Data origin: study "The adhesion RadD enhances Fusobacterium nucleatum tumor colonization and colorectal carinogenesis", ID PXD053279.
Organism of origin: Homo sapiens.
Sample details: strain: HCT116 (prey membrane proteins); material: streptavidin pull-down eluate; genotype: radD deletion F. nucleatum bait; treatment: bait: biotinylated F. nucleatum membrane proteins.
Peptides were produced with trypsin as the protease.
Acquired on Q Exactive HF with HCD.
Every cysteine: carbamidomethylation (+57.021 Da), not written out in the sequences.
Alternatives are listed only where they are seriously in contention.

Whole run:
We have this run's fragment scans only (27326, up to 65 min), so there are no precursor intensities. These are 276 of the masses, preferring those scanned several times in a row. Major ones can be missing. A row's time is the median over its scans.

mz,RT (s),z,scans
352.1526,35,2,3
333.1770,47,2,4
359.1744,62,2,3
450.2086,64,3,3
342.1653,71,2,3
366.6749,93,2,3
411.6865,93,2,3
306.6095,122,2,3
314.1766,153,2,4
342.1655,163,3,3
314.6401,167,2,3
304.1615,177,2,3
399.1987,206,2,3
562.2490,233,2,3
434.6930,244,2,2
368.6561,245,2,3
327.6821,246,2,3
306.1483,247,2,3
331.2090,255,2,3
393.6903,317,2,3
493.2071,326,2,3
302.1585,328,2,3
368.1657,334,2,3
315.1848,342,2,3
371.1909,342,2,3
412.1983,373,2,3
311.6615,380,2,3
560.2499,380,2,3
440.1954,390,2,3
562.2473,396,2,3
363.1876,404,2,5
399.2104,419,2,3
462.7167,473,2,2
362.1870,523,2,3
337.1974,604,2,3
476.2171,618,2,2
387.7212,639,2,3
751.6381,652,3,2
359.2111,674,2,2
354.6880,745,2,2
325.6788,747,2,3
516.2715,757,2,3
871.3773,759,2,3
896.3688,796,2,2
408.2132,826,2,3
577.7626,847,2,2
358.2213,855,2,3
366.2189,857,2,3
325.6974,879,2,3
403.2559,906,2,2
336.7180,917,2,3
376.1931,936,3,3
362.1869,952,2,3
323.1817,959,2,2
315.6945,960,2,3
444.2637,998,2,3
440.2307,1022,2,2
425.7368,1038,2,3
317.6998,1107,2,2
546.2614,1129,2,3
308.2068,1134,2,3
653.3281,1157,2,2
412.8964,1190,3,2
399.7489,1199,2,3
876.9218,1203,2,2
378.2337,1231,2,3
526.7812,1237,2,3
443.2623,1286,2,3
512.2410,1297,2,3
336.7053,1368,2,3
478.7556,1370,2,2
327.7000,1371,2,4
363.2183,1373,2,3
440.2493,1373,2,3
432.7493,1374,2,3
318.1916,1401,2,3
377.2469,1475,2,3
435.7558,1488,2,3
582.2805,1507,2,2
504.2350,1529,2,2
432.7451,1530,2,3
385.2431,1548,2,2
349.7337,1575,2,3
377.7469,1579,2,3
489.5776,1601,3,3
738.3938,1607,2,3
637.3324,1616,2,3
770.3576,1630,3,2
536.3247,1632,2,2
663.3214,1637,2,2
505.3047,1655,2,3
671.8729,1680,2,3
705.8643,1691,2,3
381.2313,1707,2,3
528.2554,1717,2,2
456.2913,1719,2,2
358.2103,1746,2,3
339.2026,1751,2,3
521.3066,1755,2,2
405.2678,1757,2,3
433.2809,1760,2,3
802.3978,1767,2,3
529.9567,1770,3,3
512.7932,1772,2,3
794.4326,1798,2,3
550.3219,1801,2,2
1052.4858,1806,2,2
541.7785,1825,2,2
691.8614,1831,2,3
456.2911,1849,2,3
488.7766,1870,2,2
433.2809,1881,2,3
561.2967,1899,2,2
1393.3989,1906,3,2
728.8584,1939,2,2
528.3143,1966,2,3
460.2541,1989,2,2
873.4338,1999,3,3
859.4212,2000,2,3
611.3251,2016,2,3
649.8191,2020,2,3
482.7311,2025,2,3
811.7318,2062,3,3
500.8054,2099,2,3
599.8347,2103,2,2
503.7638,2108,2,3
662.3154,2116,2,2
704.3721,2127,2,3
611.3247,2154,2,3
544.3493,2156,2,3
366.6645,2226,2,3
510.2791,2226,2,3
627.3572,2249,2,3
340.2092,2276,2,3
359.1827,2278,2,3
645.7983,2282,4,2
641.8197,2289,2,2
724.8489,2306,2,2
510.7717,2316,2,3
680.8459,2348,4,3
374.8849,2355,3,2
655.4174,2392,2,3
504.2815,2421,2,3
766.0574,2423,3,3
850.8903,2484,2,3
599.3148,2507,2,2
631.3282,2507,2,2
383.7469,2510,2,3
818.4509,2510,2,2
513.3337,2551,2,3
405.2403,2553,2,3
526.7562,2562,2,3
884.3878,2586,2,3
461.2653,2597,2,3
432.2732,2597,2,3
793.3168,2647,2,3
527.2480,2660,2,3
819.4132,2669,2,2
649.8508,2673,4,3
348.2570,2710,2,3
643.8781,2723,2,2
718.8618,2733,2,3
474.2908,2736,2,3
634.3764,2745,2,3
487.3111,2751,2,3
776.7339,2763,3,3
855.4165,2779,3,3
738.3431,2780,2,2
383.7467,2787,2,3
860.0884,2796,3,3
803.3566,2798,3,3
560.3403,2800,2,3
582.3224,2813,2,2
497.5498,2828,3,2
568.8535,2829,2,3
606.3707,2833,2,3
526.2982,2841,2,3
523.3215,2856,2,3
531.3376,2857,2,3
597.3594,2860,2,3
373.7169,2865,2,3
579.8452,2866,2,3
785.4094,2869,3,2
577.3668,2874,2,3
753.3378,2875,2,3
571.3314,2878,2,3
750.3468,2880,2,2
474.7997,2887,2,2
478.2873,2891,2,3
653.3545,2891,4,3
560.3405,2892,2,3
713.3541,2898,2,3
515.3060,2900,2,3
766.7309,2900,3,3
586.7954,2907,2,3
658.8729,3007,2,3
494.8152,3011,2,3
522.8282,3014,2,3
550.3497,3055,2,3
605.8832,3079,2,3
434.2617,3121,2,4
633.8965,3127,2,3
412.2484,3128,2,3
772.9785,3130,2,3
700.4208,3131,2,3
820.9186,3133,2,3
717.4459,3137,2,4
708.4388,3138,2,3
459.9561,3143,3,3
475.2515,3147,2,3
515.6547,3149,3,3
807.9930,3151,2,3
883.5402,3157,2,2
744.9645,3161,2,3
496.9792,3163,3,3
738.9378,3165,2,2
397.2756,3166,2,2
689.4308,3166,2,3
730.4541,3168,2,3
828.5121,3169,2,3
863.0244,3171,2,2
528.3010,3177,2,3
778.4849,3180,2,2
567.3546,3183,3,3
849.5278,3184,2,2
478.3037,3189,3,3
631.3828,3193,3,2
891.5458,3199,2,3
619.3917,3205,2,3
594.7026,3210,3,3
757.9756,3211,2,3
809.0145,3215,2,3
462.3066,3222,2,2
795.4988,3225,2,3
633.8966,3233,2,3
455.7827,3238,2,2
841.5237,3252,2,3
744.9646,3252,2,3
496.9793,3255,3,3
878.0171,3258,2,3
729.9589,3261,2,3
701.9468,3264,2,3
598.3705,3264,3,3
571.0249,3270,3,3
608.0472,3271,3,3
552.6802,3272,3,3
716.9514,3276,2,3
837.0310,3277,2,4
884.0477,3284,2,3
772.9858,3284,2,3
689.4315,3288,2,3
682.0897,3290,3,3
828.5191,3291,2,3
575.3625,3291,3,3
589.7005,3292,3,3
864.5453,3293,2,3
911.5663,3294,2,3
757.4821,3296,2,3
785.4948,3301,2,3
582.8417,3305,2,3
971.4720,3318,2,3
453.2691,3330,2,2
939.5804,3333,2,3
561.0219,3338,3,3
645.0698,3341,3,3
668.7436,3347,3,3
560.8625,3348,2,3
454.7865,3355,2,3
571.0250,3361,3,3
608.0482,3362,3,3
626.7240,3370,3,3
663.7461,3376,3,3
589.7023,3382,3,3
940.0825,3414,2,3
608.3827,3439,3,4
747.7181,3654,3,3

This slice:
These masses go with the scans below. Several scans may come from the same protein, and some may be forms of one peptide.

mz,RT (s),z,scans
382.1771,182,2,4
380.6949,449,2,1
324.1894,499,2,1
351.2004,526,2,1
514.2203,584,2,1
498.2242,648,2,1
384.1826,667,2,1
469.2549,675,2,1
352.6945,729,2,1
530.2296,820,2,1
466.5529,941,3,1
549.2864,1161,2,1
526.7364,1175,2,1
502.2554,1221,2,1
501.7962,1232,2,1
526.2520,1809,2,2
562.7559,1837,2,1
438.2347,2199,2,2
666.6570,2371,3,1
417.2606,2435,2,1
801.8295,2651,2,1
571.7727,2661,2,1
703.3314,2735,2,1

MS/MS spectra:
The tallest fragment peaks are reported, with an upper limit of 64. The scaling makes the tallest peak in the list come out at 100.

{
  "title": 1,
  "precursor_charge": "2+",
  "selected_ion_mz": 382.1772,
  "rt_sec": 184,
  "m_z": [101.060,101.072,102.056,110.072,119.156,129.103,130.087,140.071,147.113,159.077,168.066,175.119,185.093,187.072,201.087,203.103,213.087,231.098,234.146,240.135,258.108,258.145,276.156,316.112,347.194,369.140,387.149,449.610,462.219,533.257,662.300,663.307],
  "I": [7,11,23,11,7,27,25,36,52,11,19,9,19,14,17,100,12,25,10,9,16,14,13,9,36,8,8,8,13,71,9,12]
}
Sequence: TEADAEK, probability 0.99
Fragment annotation: 102.056 imm. E | 129.103 y1-H2O | 130.087 y1-NH3 | 147.113 y1 | 159.077 int(AD-CO) | 187.072 int(AD) | 201.087 int(EA) | 203.103 a2 | 213.087 b2-H2O | 231.098 b2 | 258.108 int(ADA) | 258.145 y2-H2O | 276.156 y2 | 316.112 int(EAD) | 347.194 y3 | 387.149 int(EADA) | 462.219 y4 | 533.257 y5 | 662.300 y6

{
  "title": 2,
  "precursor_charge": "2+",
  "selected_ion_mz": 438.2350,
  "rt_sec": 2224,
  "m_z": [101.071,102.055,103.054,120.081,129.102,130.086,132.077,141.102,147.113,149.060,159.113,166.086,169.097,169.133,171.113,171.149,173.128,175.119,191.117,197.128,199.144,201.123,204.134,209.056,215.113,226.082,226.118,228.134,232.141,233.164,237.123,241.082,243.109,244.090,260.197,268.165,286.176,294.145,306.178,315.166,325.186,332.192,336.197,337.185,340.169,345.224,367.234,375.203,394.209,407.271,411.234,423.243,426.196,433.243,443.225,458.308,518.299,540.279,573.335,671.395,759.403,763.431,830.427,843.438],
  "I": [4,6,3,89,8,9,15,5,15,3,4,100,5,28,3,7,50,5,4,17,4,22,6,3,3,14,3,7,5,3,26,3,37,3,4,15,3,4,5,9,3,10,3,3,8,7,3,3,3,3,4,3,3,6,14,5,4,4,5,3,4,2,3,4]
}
Sequence: SINQPVAF, probability 0.99
Fragment annotation: 101.071 imm. Q | 120.081 imm. F | 166.086 y1 | 169.133 int(PV-CO) | 171.113 int(VA) | 173.128 a2 | 197.128 int(PV) | 201.123 b2 | 215.113 int(NQ-CO) | 226.118 int(QP) | 228.134 int(IN) | 237.123 y2 | 243.109 int(NQ) | 268.165 int(PVA) | 315.166 b3 | 325.186 int(QPV) | 426.196 b4-NH3 | 433.243 y4 | 443.225 b4 | 540.279 b5

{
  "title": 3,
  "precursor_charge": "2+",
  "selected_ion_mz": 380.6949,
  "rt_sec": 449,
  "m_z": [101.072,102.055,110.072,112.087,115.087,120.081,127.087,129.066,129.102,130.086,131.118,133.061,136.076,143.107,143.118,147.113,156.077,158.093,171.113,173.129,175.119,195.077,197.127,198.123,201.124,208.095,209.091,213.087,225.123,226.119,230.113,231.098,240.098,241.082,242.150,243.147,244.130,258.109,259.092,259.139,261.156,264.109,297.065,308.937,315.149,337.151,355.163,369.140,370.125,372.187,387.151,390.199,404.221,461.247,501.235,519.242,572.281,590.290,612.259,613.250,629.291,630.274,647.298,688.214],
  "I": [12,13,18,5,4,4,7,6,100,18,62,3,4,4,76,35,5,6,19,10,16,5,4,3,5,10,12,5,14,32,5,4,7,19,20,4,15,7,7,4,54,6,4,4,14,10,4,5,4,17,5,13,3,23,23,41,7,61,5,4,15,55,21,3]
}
Sequence: GIAEENK, probability 0.98
Fragment annotation: 102.055 imm. E | 129.102 y1-H2O | 130.086 y1-NH3 | 143.118 a2 | 147.113 y1 | 171.113 b2 | 242.150 b3 | 243.147 y2-H2O | 244.130 y2-NH3 | 261.156 y2 | 372.187 precursor-NH3++ | 390.199 y3 | 501.235 y4-H2O | 519.242 y4

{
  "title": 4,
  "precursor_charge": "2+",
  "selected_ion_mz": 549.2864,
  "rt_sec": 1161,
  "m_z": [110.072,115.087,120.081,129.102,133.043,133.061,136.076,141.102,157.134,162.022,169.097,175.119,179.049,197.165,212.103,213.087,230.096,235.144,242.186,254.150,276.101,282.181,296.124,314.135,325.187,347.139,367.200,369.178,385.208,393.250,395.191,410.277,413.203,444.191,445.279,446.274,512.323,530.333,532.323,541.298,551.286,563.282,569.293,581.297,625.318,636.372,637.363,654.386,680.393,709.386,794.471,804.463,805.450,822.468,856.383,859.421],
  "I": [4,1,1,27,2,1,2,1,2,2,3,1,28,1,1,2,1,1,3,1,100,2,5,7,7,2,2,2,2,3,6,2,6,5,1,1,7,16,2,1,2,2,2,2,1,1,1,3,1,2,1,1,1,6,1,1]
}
Sequence: LKPDTVPAPC, probability 0.98
Fragment annotation: 133.043 imm. C(cam) | 141.102 int(PA-CO) | 169.097 int(PA) | 179.049 y1 | 213.087 int(PD) | 242.186 b2 | 276.101 y2 | 296.124 int(PDT-H2O) | 314.135 int(PDT) | 347.139 y3 | 413.203 int(PDTV) | 444.191 y4 | 581.297 int(PDTVPA) | 636.372 b6-H2O | 654.386 b6 | 804.463 b8-H2O | 805.450 b8-NH3 | 822.468 b8 | 856.383 y8

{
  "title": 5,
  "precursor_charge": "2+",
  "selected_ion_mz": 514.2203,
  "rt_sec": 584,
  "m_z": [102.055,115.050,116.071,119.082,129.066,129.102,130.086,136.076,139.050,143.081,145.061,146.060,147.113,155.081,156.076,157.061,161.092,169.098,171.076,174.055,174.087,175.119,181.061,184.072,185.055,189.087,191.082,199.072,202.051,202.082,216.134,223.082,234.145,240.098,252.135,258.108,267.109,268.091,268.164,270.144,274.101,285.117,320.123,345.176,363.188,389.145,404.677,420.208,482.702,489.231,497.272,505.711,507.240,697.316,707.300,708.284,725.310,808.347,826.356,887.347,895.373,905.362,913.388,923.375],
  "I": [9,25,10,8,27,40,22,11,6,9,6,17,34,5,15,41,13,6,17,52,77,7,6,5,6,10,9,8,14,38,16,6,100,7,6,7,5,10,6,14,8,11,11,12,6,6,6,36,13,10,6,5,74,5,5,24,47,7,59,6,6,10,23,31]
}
Sequence: NSTW[+31.9898]SGESK, probability 0.90
Fragment annotation: 102.055 imm. E | 129.102 y1-H2O | 130.086 y1-NH3 | 145.061 int(SG) | 147.113 y1 | 161.092 int(ST-CO) | 171.076 int(ST-H2O) | 174.087 a2 | 184.072 b2-H2O | 185.055 b2-NH3 | 189.087 int(ST) | 202.082 b2 | 216.134 y2-H2O | 234.145 y2 | 274.101 int(SGE) | 285.117 b3-H2O | 320.123 int(TW[+31.9898]) | 345.176 y3-H2O | 363.188 y3 | 404.677 y7-H2O++ | 420.208 y4 | 489.231 y5-H2O | 505.711 precursor-NH3++ | 507.240 y5 | 707.300 y6-H2O | 708.284 y6-NH3 | 725.310 y6 | 808.347 y7-H2O | 826.356 y7 | 895.373 y8-H2O | 913.388 y8

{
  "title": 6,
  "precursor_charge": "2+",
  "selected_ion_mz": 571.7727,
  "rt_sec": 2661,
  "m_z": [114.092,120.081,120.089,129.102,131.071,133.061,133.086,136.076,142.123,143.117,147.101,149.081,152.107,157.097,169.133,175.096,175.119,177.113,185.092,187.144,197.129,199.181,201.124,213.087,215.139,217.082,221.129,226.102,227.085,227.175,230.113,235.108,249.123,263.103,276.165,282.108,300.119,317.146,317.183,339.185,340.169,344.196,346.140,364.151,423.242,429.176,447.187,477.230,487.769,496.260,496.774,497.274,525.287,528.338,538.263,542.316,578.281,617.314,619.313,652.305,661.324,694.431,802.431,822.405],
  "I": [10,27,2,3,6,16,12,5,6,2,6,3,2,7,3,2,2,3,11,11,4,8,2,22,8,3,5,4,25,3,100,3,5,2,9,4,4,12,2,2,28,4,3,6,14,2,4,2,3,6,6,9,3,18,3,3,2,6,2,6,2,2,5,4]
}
Sequence: LTFDTTFSPN, probability 0.99
Fragment annotation: 120.081 imm. F | 133.061 y1 | 157.097 int(SP-CO) | 185.092 int(SP) | 187.144 a2 | 197.129 b2-H2O | 213.087 y2-NH3 | 215.139 b2 | 217.082 int(DT) | 221.129 int(TF-CO) | 230.113 y2 | 235.108 int(FS) | 249.123 int(TF) | 263.103 int(FD) | 300.119 y3-NH3 | 317.146 y3 | 344.196 b3-H2O | 346.140 int(TFD-H2O) | 364.151 int(TFD) | 447.187 y4-NH3 | 477.230 b4 | 578.281 b5 | 661.324 b6-H2O

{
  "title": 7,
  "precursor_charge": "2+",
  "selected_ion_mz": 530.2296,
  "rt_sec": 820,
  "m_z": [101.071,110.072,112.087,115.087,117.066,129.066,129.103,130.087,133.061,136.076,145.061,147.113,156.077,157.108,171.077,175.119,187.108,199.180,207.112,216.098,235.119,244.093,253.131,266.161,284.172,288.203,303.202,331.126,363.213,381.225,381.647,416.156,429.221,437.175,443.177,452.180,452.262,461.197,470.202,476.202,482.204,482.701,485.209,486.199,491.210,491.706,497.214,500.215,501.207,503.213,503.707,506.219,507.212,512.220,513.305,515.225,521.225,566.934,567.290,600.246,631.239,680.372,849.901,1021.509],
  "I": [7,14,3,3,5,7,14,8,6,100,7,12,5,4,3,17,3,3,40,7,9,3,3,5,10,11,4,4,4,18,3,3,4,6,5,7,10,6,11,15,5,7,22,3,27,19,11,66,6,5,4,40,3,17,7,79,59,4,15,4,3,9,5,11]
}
Sequence: not identified

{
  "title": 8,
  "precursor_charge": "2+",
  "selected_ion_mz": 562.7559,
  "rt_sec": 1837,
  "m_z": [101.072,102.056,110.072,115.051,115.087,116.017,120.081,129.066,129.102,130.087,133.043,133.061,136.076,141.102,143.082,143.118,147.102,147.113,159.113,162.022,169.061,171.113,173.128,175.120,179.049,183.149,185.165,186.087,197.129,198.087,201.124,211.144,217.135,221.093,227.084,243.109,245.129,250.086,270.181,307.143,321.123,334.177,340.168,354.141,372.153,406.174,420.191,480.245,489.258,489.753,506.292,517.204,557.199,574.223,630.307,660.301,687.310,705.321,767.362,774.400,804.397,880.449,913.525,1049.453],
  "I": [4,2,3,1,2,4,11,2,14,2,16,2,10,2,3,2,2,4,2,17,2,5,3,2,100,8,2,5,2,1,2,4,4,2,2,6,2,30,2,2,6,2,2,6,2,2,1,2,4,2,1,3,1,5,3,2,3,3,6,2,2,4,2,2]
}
Sequence: EGGQYGLVAAC, probability 0.99
Fragment annotation: 101.072 imm. Q | 102.056 a1 | 115.051 int(GG) | 115.087 int(AA-CO) | 133.043 imm. C(cam) | 136.076 imm. Y | 143.082 int(AA) | 143.118 int(GL-CO) | 169.061 b2-H2O | 171.113 int(GL) | 179.049 y1 | 186.087 int(GQ) | 221.093 int(YG) | 243.109 int(GGQ) | 250.086 y2 | 270.181 int(GLV) | 321.123 y3 | 334.177 int(YGL) | 354.141 b4-H2O | 372.153 b4 | 406.174 int(GGQY) | 420.191 y4 | 517.204 b5-H2O | 574.223 b6-H2O | 687.310 b7-H2O | 705.321 b7 | 804.397 b8

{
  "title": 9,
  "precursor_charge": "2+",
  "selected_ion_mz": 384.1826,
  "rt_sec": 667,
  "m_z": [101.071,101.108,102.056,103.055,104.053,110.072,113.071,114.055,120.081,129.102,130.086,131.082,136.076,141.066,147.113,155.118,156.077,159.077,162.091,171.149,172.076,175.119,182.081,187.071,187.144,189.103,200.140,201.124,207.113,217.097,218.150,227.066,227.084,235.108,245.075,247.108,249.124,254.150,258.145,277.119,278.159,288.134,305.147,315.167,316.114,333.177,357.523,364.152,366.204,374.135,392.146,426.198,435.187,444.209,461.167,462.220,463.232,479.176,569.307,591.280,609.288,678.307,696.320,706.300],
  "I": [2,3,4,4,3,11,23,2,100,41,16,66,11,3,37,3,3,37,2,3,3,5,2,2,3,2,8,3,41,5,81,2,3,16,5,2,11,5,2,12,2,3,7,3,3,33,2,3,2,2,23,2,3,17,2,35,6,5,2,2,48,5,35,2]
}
Sequence: ASFEDAK, probability 0.99
Fragment annotation: 101.108 imm. K | 102.056 imm. E | 120.081 imm. F | 129.102 y1-H2O | 130.086 y1-NH3 | 131.082 a2 | 141.066 b2-H2O | 147.113 y1 | 159.077 b2 | 187.071 int(DA) | 200.140 y2-H2O | 201.124 y2-NH3 | 207.113 int(SF-CO) | 217.097 int(SF-H2O) | 218.150 y2 | 227.066 int(ED-H2O) | 235.108 int(SF) | 245.075 int(ED) | 249.124 int(FE-CO) | 277.119 int(FE) | 288.134 b3-H2O | 305.147 y5++ | 315.167 y3-H2O | 316.114 int(EDA) | 333.177 y3 | 364.152 int(SFE) | 374.135 int(FED-H2O) | 392.146 int(FED) | 435.187 b4 | 444.209 y4-H2O | 462.220 y4 | 479.176 int(SFED) | 591.280 y5-H2O | 609.288 y5 | 678.307 y6-H2O | 696.320 y6

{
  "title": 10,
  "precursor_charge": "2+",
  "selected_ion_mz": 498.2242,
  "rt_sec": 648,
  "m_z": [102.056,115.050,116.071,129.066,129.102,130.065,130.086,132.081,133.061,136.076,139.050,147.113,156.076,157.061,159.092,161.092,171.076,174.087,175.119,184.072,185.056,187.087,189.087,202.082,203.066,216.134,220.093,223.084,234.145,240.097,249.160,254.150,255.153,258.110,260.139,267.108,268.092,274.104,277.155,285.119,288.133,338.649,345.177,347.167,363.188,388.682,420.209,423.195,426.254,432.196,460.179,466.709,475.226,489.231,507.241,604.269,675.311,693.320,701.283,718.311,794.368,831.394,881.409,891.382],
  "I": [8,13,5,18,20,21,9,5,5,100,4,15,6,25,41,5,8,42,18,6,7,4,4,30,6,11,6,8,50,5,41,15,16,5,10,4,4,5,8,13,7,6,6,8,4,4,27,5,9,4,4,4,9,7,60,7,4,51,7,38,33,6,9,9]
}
Compared with scan 5, this peptide measures about 31.99 Da lighter. Recurring here: that scan's b2, y1, y2, y3, y4 and y5. Shifted by that mass: scan 5's y6 to 693.320, y7 to 794.368, y8 to 881.409.
Sequence: NSTWSGESK, probability 0.99
Fragment annotation: 102.056 imm. E | 129.102 y1-H2O | 130.086 y1-NH3 | 147.113 y1 | 159.092 imm. W | 161.092 int(ST-CO) | 171.076 int(ST-H2O) | 174.087 a2 | 184.072 b2-H2O | 185.056 b2-NH3 | 189.087 int(ST) | 202.082 b2 | 216.134 y2-H2O | 234.145 y2 | 260.139 int(TW-CO) | 274.104 int(SGE) | 285.119 b3-H2O | 288.133 int(TW) | 338.649 y6-NH3++ | 345.177 y3-H2O | 347.167 y6++ | 363.188 y3 | 388.682 y7-H2O++ | 420.209 y4 | 432.196 y8-H2O++ | 489.231 y5-H2O | 507.241 y5 | 675.311 y6-H2O | 693.320 y6 | 794.368 y7 | 881.409 y8

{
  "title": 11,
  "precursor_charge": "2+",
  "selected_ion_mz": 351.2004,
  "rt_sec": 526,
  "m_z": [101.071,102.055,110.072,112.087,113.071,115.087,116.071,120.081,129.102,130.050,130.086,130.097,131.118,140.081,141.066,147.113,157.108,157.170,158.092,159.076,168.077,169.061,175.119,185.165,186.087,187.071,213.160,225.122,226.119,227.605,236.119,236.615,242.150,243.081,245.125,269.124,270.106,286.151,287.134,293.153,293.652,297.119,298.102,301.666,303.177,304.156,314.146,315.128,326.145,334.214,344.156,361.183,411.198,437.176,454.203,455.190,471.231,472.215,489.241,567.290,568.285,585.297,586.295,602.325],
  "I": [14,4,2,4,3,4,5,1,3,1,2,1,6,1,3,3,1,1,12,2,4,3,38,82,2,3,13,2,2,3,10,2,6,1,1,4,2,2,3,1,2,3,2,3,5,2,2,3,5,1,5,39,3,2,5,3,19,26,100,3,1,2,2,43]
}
Sequence: VIAGGER, probability 0.95
Fragment annotation: 102.055 imm. E | 112.087 imm. R-NH3 | 157.108 y1-H2O | 158.092 y1-NH3 | 159.076 int(GE-CO) | 169.061 int(GE-H2O) | 175.119 y1 | 185.165 a2 | 186.087 int(AGG) | 187.071 int(GE) | 213.160 b2 | 236.119 y5-H2O++ | 242.150 int(IAG) | 245.125 y5++ | 286.151 y2-H2O | 287.134 y2-NH3 | 293.153 y6-NH3++ | 301.666 y6++ | 315.128 int(AGGE) | 344.156 y3-NH3 | 361.183 y3 | 471.231 y5-H2O | 472.215 y5-NH3 | 489.241 y5 | 585.297 y6-NH3 | 602.325 y6

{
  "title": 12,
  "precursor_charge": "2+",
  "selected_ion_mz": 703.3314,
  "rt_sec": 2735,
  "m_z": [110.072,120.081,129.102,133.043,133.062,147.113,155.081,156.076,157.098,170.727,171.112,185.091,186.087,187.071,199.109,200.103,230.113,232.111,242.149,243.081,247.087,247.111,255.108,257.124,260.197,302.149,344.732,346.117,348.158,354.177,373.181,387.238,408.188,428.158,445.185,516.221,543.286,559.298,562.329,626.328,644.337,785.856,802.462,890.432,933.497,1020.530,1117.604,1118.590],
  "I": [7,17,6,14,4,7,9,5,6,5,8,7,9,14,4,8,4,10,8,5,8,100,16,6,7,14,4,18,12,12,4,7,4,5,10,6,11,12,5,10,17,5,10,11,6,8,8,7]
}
Sequence: unidentified

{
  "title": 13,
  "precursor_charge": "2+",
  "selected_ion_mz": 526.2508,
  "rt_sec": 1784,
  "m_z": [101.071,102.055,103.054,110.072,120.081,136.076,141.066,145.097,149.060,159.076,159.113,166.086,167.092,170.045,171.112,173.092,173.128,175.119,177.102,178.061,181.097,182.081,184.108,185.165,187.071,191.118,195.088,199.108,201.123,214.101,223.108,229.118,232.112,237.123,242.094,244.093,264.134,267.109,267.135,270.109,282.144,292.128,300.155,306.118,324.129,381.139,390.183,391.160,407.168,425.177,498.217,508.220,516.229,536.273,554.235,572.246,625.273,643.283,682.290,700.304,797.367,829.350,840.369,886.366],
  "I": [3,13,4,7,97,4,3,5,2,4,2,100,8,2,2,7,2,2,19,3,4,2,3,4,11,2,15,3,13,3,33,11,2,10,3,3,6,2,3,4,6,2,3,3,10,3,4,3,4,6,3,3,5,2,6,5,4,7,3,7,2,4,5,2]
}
Sequence: VEGTEPTTAF, probability 0.55
Fragment annotation: 102.055 imm. E | 120.081 imm. F | 141.066 int(GT-H2O) | 145.097 int(TA-CO) | 159.076 int(GT) | 166.086 y1 | 171.112 int(PT-CO) | 173.092 int(TA) | 181.097 int(PT-H2O) | 187.071 int(EG) | 199.108 int(PT) | 201.123 a2 | 229.118 b2 | 237.123 y2 | 282.144 int(PTT-H2O) | 300.155 int(PTT) | 498.217 b5-H2O | 516.229 b5 | 536.273 y5 | 797.367 b8-H2O

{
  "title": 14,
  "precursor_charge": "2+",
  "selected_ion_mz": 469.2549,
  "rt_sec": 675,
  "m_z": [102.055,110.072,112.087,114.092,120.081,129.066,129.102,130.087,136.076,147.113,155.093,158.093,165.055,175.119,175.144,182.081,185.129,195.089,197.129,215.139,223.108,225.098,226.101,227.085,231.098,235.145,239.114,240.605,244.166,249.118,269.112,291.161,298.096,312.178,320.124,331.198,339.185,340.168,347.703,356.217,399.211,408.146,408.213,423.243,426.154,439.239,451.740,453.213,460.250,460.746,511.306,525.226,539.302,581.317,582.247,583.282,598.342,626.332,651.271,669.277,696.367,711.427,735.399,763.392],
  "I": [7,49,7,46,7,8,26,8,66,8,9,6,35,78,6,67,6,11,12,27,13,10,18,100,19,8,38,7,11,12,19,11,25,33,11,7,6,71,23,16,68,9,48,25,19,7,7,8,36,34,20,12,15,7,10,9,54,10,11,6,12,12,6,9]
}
Sequence: not identified

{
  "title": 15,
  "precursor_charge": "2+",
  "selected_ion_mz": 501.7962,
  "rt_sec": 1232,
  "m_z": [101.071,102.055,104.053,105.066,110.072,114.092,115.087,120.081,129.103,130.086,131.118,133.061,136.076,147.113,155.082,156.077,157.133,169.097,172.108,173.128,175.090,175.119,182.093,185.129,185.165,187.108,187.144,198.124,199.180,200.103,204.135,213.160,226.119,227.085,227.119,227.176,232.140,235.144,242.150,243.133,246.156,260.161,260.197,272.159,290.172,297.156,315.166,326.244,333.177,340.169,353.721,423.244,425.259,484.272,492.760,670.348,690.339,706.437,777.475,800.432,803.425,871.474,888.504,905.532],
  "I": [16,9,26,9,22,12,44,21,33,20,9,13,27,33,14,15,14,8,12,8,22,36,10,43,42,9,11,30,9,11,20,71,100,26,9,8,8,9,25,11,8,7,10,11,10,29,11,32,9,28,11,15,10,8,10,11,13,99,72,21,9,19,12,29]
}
Sequence: PQAPALHLR, probability 0.98
Fragment annotation: 101.071 imm. Q | 110.072 imm. H | 175.119 y1 | 198.124 a2 | 226.119 b2 | 297.156 b3 | 353.721 y6++ | 425.259 y3 | 706.437 y6 | 777.475 y7 | 888.504 y8-NH3 | 905.532 y8

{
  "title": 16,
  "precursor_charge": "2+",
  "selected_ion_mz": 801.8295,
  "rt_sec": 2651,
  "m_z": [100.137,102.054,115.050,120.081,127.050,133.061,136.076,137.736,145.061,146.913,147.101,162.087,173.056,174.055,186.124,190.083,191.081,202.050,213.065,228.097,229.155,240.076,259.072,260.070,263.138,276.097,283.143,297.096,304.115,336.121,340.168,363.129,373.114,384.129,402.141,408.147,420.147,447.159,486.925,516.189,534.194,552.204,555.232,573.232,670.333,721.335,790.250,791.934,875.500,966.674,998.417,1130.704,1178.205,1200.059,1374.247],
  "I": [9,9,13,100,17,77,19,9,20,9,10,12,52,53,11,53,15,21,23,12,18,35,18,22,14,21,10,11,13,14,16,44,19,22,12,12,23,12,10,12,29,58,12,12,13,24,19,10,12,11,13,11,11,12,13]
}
Sequence: not identified

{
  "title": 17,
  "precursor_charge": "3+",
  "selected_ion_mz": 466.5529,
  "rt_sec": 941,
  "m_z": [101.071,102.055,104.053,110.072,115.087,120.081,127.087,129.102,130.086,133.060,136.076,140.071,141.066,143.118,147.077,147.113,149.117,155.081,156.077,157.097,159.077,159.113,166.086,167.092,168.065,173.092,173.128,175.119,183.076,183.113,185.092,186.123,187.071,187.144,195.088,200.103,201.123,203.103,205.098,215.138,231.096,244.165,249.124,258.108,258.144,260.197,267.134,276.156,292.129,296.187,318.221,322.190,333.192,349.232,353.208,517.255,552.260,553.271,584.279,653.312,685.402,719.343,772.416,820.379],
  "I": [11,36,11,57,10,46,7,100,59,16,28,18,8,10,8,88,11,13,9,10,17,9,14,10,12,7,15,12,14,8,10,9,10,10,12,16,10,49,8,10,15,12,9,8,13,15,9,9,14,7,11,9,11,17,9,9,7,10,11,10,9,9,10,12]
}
Compared with scan 1, the neutral mass is about 634.30 Da heavier. Shared peaks include that scan's b2, y1 and y2.
Sequence: TEADAEKTFEEK, probability 0.99
Fragment annotation: 102.055 imm. E | 120.081 imm. F | 129.102 y1-H2O | 130.086 y1-NH3 | 147.113 y1 | 203.103 y3++ | 231.096 b2 | 258.108 int(ADA) | 258.144 y2-H2O | 276.156 y2 | 552.260 y4 | 584.279 y10++ | 653.312 y5

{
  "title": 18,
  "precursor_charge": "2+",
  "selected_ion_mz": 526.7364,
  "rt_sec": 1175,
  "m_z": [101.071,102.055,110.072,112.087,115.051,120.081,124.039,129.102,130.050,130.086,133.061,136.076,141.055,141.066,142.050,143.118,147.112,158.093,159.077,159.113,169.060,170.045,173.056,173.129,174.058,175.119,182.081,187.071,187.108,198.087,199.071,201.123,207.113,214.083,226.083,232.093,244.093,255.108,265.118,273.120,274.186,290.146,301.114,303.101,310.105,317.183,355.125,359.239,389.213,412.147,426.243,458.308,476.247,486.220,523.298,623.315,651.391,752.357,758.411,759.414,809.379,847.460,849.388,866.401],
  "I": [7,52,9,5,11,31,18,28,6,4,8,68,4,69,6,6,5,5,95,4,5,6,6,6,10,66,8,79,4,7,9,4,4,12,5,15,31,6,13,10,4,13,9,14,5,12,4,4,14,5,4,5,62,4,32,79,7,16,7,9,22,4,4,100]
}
Sequence: GEGGEFSVDR, probability 0.99
Fragment annotation: 102.055 imm. E | 112.087 imm. R-NH3 | 115.051 int(GG) | 120.081 imm. F | 158.093 y1-NH3 | 159.077 a2 | 159.113 int(SV-CO) | 169.060 b2-H2O | 175.119 y1 | 187.071 b2 | 187.108 int(SV) | 226.083 b3-H2O | 244.093 b3 | 273.120 y2-NH3 | 290.146 y2 | 301.114 b4 | 389.213 y3 | 412.147 b5-H2O | 476.247 y4 | 623.315 y5 | 752.357 y6 | 809.379 y7 | 866.401 y8

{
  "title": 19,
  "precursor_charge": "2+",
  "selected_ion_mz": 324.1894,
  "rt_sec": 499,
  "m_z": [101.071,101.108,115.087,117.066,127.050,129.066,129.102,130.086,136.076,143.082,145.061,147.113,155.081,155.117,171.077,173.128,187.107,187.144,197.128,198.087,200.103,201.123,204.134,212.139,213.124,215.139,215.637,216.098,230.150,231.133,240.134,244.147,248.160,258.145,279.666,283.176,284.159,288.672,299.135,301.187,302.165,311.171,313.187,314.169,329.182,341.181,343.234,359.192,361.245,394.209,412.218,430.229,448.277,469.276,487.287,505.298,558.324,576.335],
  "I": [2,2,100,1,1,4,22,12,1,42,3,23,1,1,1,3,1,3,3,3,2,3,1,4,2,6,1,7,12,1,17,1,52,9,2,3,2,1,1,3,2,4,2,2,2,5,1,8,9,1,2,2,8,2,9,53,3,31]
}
Sequence: AAGSLTK, probability 0.99
Fragment annotation: 101.071 int(AG-CO) | 101.108 imm. K | 115.087 a2 | 117.066 int(GS-CO) | 127.050 int(GS-H2O) | 129.066 int(AG) | 129.102 y1-H2O | 130.086 y1-NH3 | 143.082 b2 | 145.061 int(GS) | 147.113 y1 | 173.128 int(SL-CO) | 187.144 int(LT-CO) | 197.128 int(LT-H2O) | 198.087 int(AGS-H2O) | 200.103 b3 | 201.123 int(SL) | 215.139 int(LT) | 215.637 y4-H2O++ | 216.098 int(AGS) | 230.150 y2-H2O | 231.133 y2-NH3 | 240.134 int(GSL-H2O) | 244.147 y5-H2O++ | 248.160 y2 | 258.145 int(GSL) | 279.666 y6-H2O++ | 288.672 y6++ | 329.182 int(AGSL) | 343.234 y3-H2O | 359.192 int(GSLT) | 361.245 y3 | 448.277 y4 | 487.287 y5-H2O | 505.298 y5 | 558.324 y6-H2O | 576.335 y6

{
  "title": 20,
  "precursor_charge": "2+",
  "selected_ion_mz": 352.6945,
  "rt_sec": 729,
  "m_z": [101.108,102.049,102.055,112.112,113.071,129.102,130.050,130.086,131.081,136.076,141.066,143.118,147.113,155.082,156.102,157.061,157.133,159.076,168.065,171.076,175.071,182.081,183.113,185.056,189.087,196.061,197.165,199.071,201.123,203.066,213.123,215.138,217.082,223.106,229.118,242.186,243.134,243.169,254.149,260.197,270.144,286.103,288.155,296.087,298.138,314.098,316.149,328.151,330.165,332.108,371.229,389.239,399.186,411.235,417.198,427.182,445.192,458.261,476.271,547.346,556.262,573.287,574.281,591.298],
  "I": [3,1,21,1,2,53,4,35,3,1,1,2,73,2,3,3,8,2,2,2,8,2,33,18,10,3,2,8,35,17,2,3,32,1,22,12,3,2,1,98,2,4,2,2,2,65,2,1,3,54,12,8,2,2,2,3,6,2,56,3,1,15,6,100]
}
Sequence: no reliable match

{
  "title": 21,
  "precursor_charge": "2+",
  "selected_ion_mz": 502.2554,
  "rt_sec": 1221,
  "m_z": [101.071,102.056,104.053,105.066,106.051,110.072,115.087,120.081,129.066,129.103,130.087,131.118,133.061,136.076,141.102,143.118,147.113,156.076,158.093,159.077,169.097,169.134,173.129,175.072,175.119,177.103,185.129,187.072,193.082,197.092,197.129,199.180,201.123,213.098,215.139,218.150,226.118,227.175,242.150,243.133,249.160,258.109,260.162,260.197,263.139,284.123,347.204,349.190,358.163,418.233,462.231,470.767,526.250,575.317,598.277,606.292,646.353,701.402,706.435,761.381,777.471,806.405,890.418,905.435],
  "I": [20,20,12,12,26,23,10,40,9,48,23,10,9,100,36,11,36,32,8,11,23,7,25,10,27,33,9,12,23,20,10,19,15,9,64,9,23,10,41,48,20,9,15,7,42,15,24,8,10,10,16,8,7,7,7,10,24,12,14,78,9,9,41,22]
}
Sequence: LEGELDTAR, probability 0.99
Fragment annotation: 102.056 imm. E | 158.093 y1-NH3 | 175.119 y1 | 215.139 a2 | 243.133 b2 | 347.204 y3 | 358.163 int(ELD) | 462.231 y4 | 575.317 y5 | 761.381 y7 | 890.418 y8

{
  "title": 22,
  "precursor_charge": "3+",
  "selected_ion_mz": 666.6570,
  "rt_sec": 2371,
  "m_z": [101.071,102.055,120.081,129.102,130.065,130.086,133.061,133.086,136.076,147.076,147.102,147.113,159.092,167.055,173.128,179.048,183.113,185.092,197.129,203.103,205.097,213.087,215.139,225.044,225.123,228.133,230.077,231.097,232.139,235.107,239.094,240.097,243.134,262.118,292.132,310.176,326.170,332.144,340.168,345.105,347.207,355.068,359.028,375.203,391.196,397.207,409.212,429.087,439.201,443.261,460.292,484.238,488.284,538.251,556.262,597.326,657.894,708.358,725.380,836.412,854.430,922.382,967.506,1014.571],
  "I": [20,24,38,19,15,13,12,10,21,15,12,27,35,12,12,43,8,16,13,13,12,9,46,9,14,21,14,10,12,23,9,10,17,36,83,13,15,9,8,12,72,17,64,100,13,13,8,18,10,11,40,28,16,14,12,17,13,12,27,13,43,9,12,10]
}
Sequence: no peptide assigned

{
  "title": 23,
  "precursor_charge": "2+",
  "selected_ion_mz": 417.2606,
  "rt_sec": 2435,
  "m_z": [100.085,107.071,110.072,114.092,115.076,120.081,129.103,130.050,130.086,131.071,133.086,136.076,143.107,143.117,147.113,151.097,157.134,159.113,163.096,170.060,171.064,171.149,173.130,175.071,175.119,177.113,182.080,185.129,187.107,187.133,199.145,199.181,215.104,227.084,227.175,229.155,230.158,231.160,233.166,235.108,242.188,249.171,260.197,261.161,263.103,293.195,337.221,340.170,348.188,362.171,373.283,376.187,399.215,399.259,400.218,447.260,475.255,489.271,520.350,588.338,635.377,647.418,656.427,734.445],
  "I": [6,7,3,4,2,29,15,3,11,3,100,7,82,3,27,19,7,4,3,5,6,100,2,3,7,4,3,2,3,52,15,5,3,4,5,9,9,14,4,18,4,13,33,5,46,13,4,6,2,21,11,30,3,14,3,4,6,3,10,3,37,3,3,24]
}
Sequence: VVDFLLK, probability 0.95
Fragment annotation: 120.081 imm. F | 129.103 y1-H2O | 130.086 y1-NH3 | 147.113 y1 | 171.149 a2 | 199.145 b2 | 242.188 y2-H2O | 260.197 y2 | 362.171 int(VDF) | 373.283 y3 | 376.187 int(DFL) | 475.255 int(VDFL) | 489.271 int(DFLL) | 520.350 y4 | 635.377 y5 | 734.445 y6

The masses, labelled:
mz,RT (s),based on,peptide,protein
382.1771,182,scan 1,TEADAEK,NCL
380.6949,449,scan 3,GIAEENK,HERC1
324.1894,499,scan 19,AAGSLTK,-
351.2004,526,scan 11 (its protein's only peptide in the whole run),VIAGGER,LURAP1 (rests on one peptide)
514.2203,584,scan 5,NSTW[+31.9898]SGESK,NCL
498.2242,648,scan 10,NSTWSGESK,NCL
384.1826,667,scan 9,ASFEDAK,NCL
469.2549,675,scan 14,unknown,-
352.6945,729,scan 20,unknown,-
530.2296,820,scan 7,unknown,-
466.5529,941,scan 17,TEADAEKTFEEK,NCL
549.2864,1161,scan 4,LKPDTVPAPC,GDF15
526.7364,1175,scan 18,GEGGEFSVDR,SERBP1
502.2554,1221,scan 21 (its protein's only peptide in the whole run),LEGELDTAR,CNTROB (rests on one peptide)
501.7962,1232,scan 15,PQAPALHLR,GDF15
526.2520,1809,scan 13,VEGTEPTTAF (uncertain),"NCL, if the peptide is right"
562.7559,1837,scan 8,EGGQYGLVAAC,HADHB
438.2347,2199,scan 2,SINQPVAF,SLIRP
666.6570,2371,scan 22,unknown,-
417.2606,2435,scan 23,VVDFLLK,LPCAT1
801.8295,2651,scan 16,unknown,-
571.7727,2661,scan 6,LTFDTTFSPN,VDAC2
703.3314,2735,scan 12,unknown,-

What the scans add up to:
- Scans 1, 5, 9, 10 and 17: 4 peptides of Nucleolin (NCL, P19338). These scans cover residues 438-449, 478-486 and 531-537 of its 710 residues. Scan 13 may belong here too.
- Scans 4 and 15: 2 peptides of Growth/differentiation factor 15 (GDF15, Q99988). These scans cover residues 150-158 and 264-273 of its 308 residues.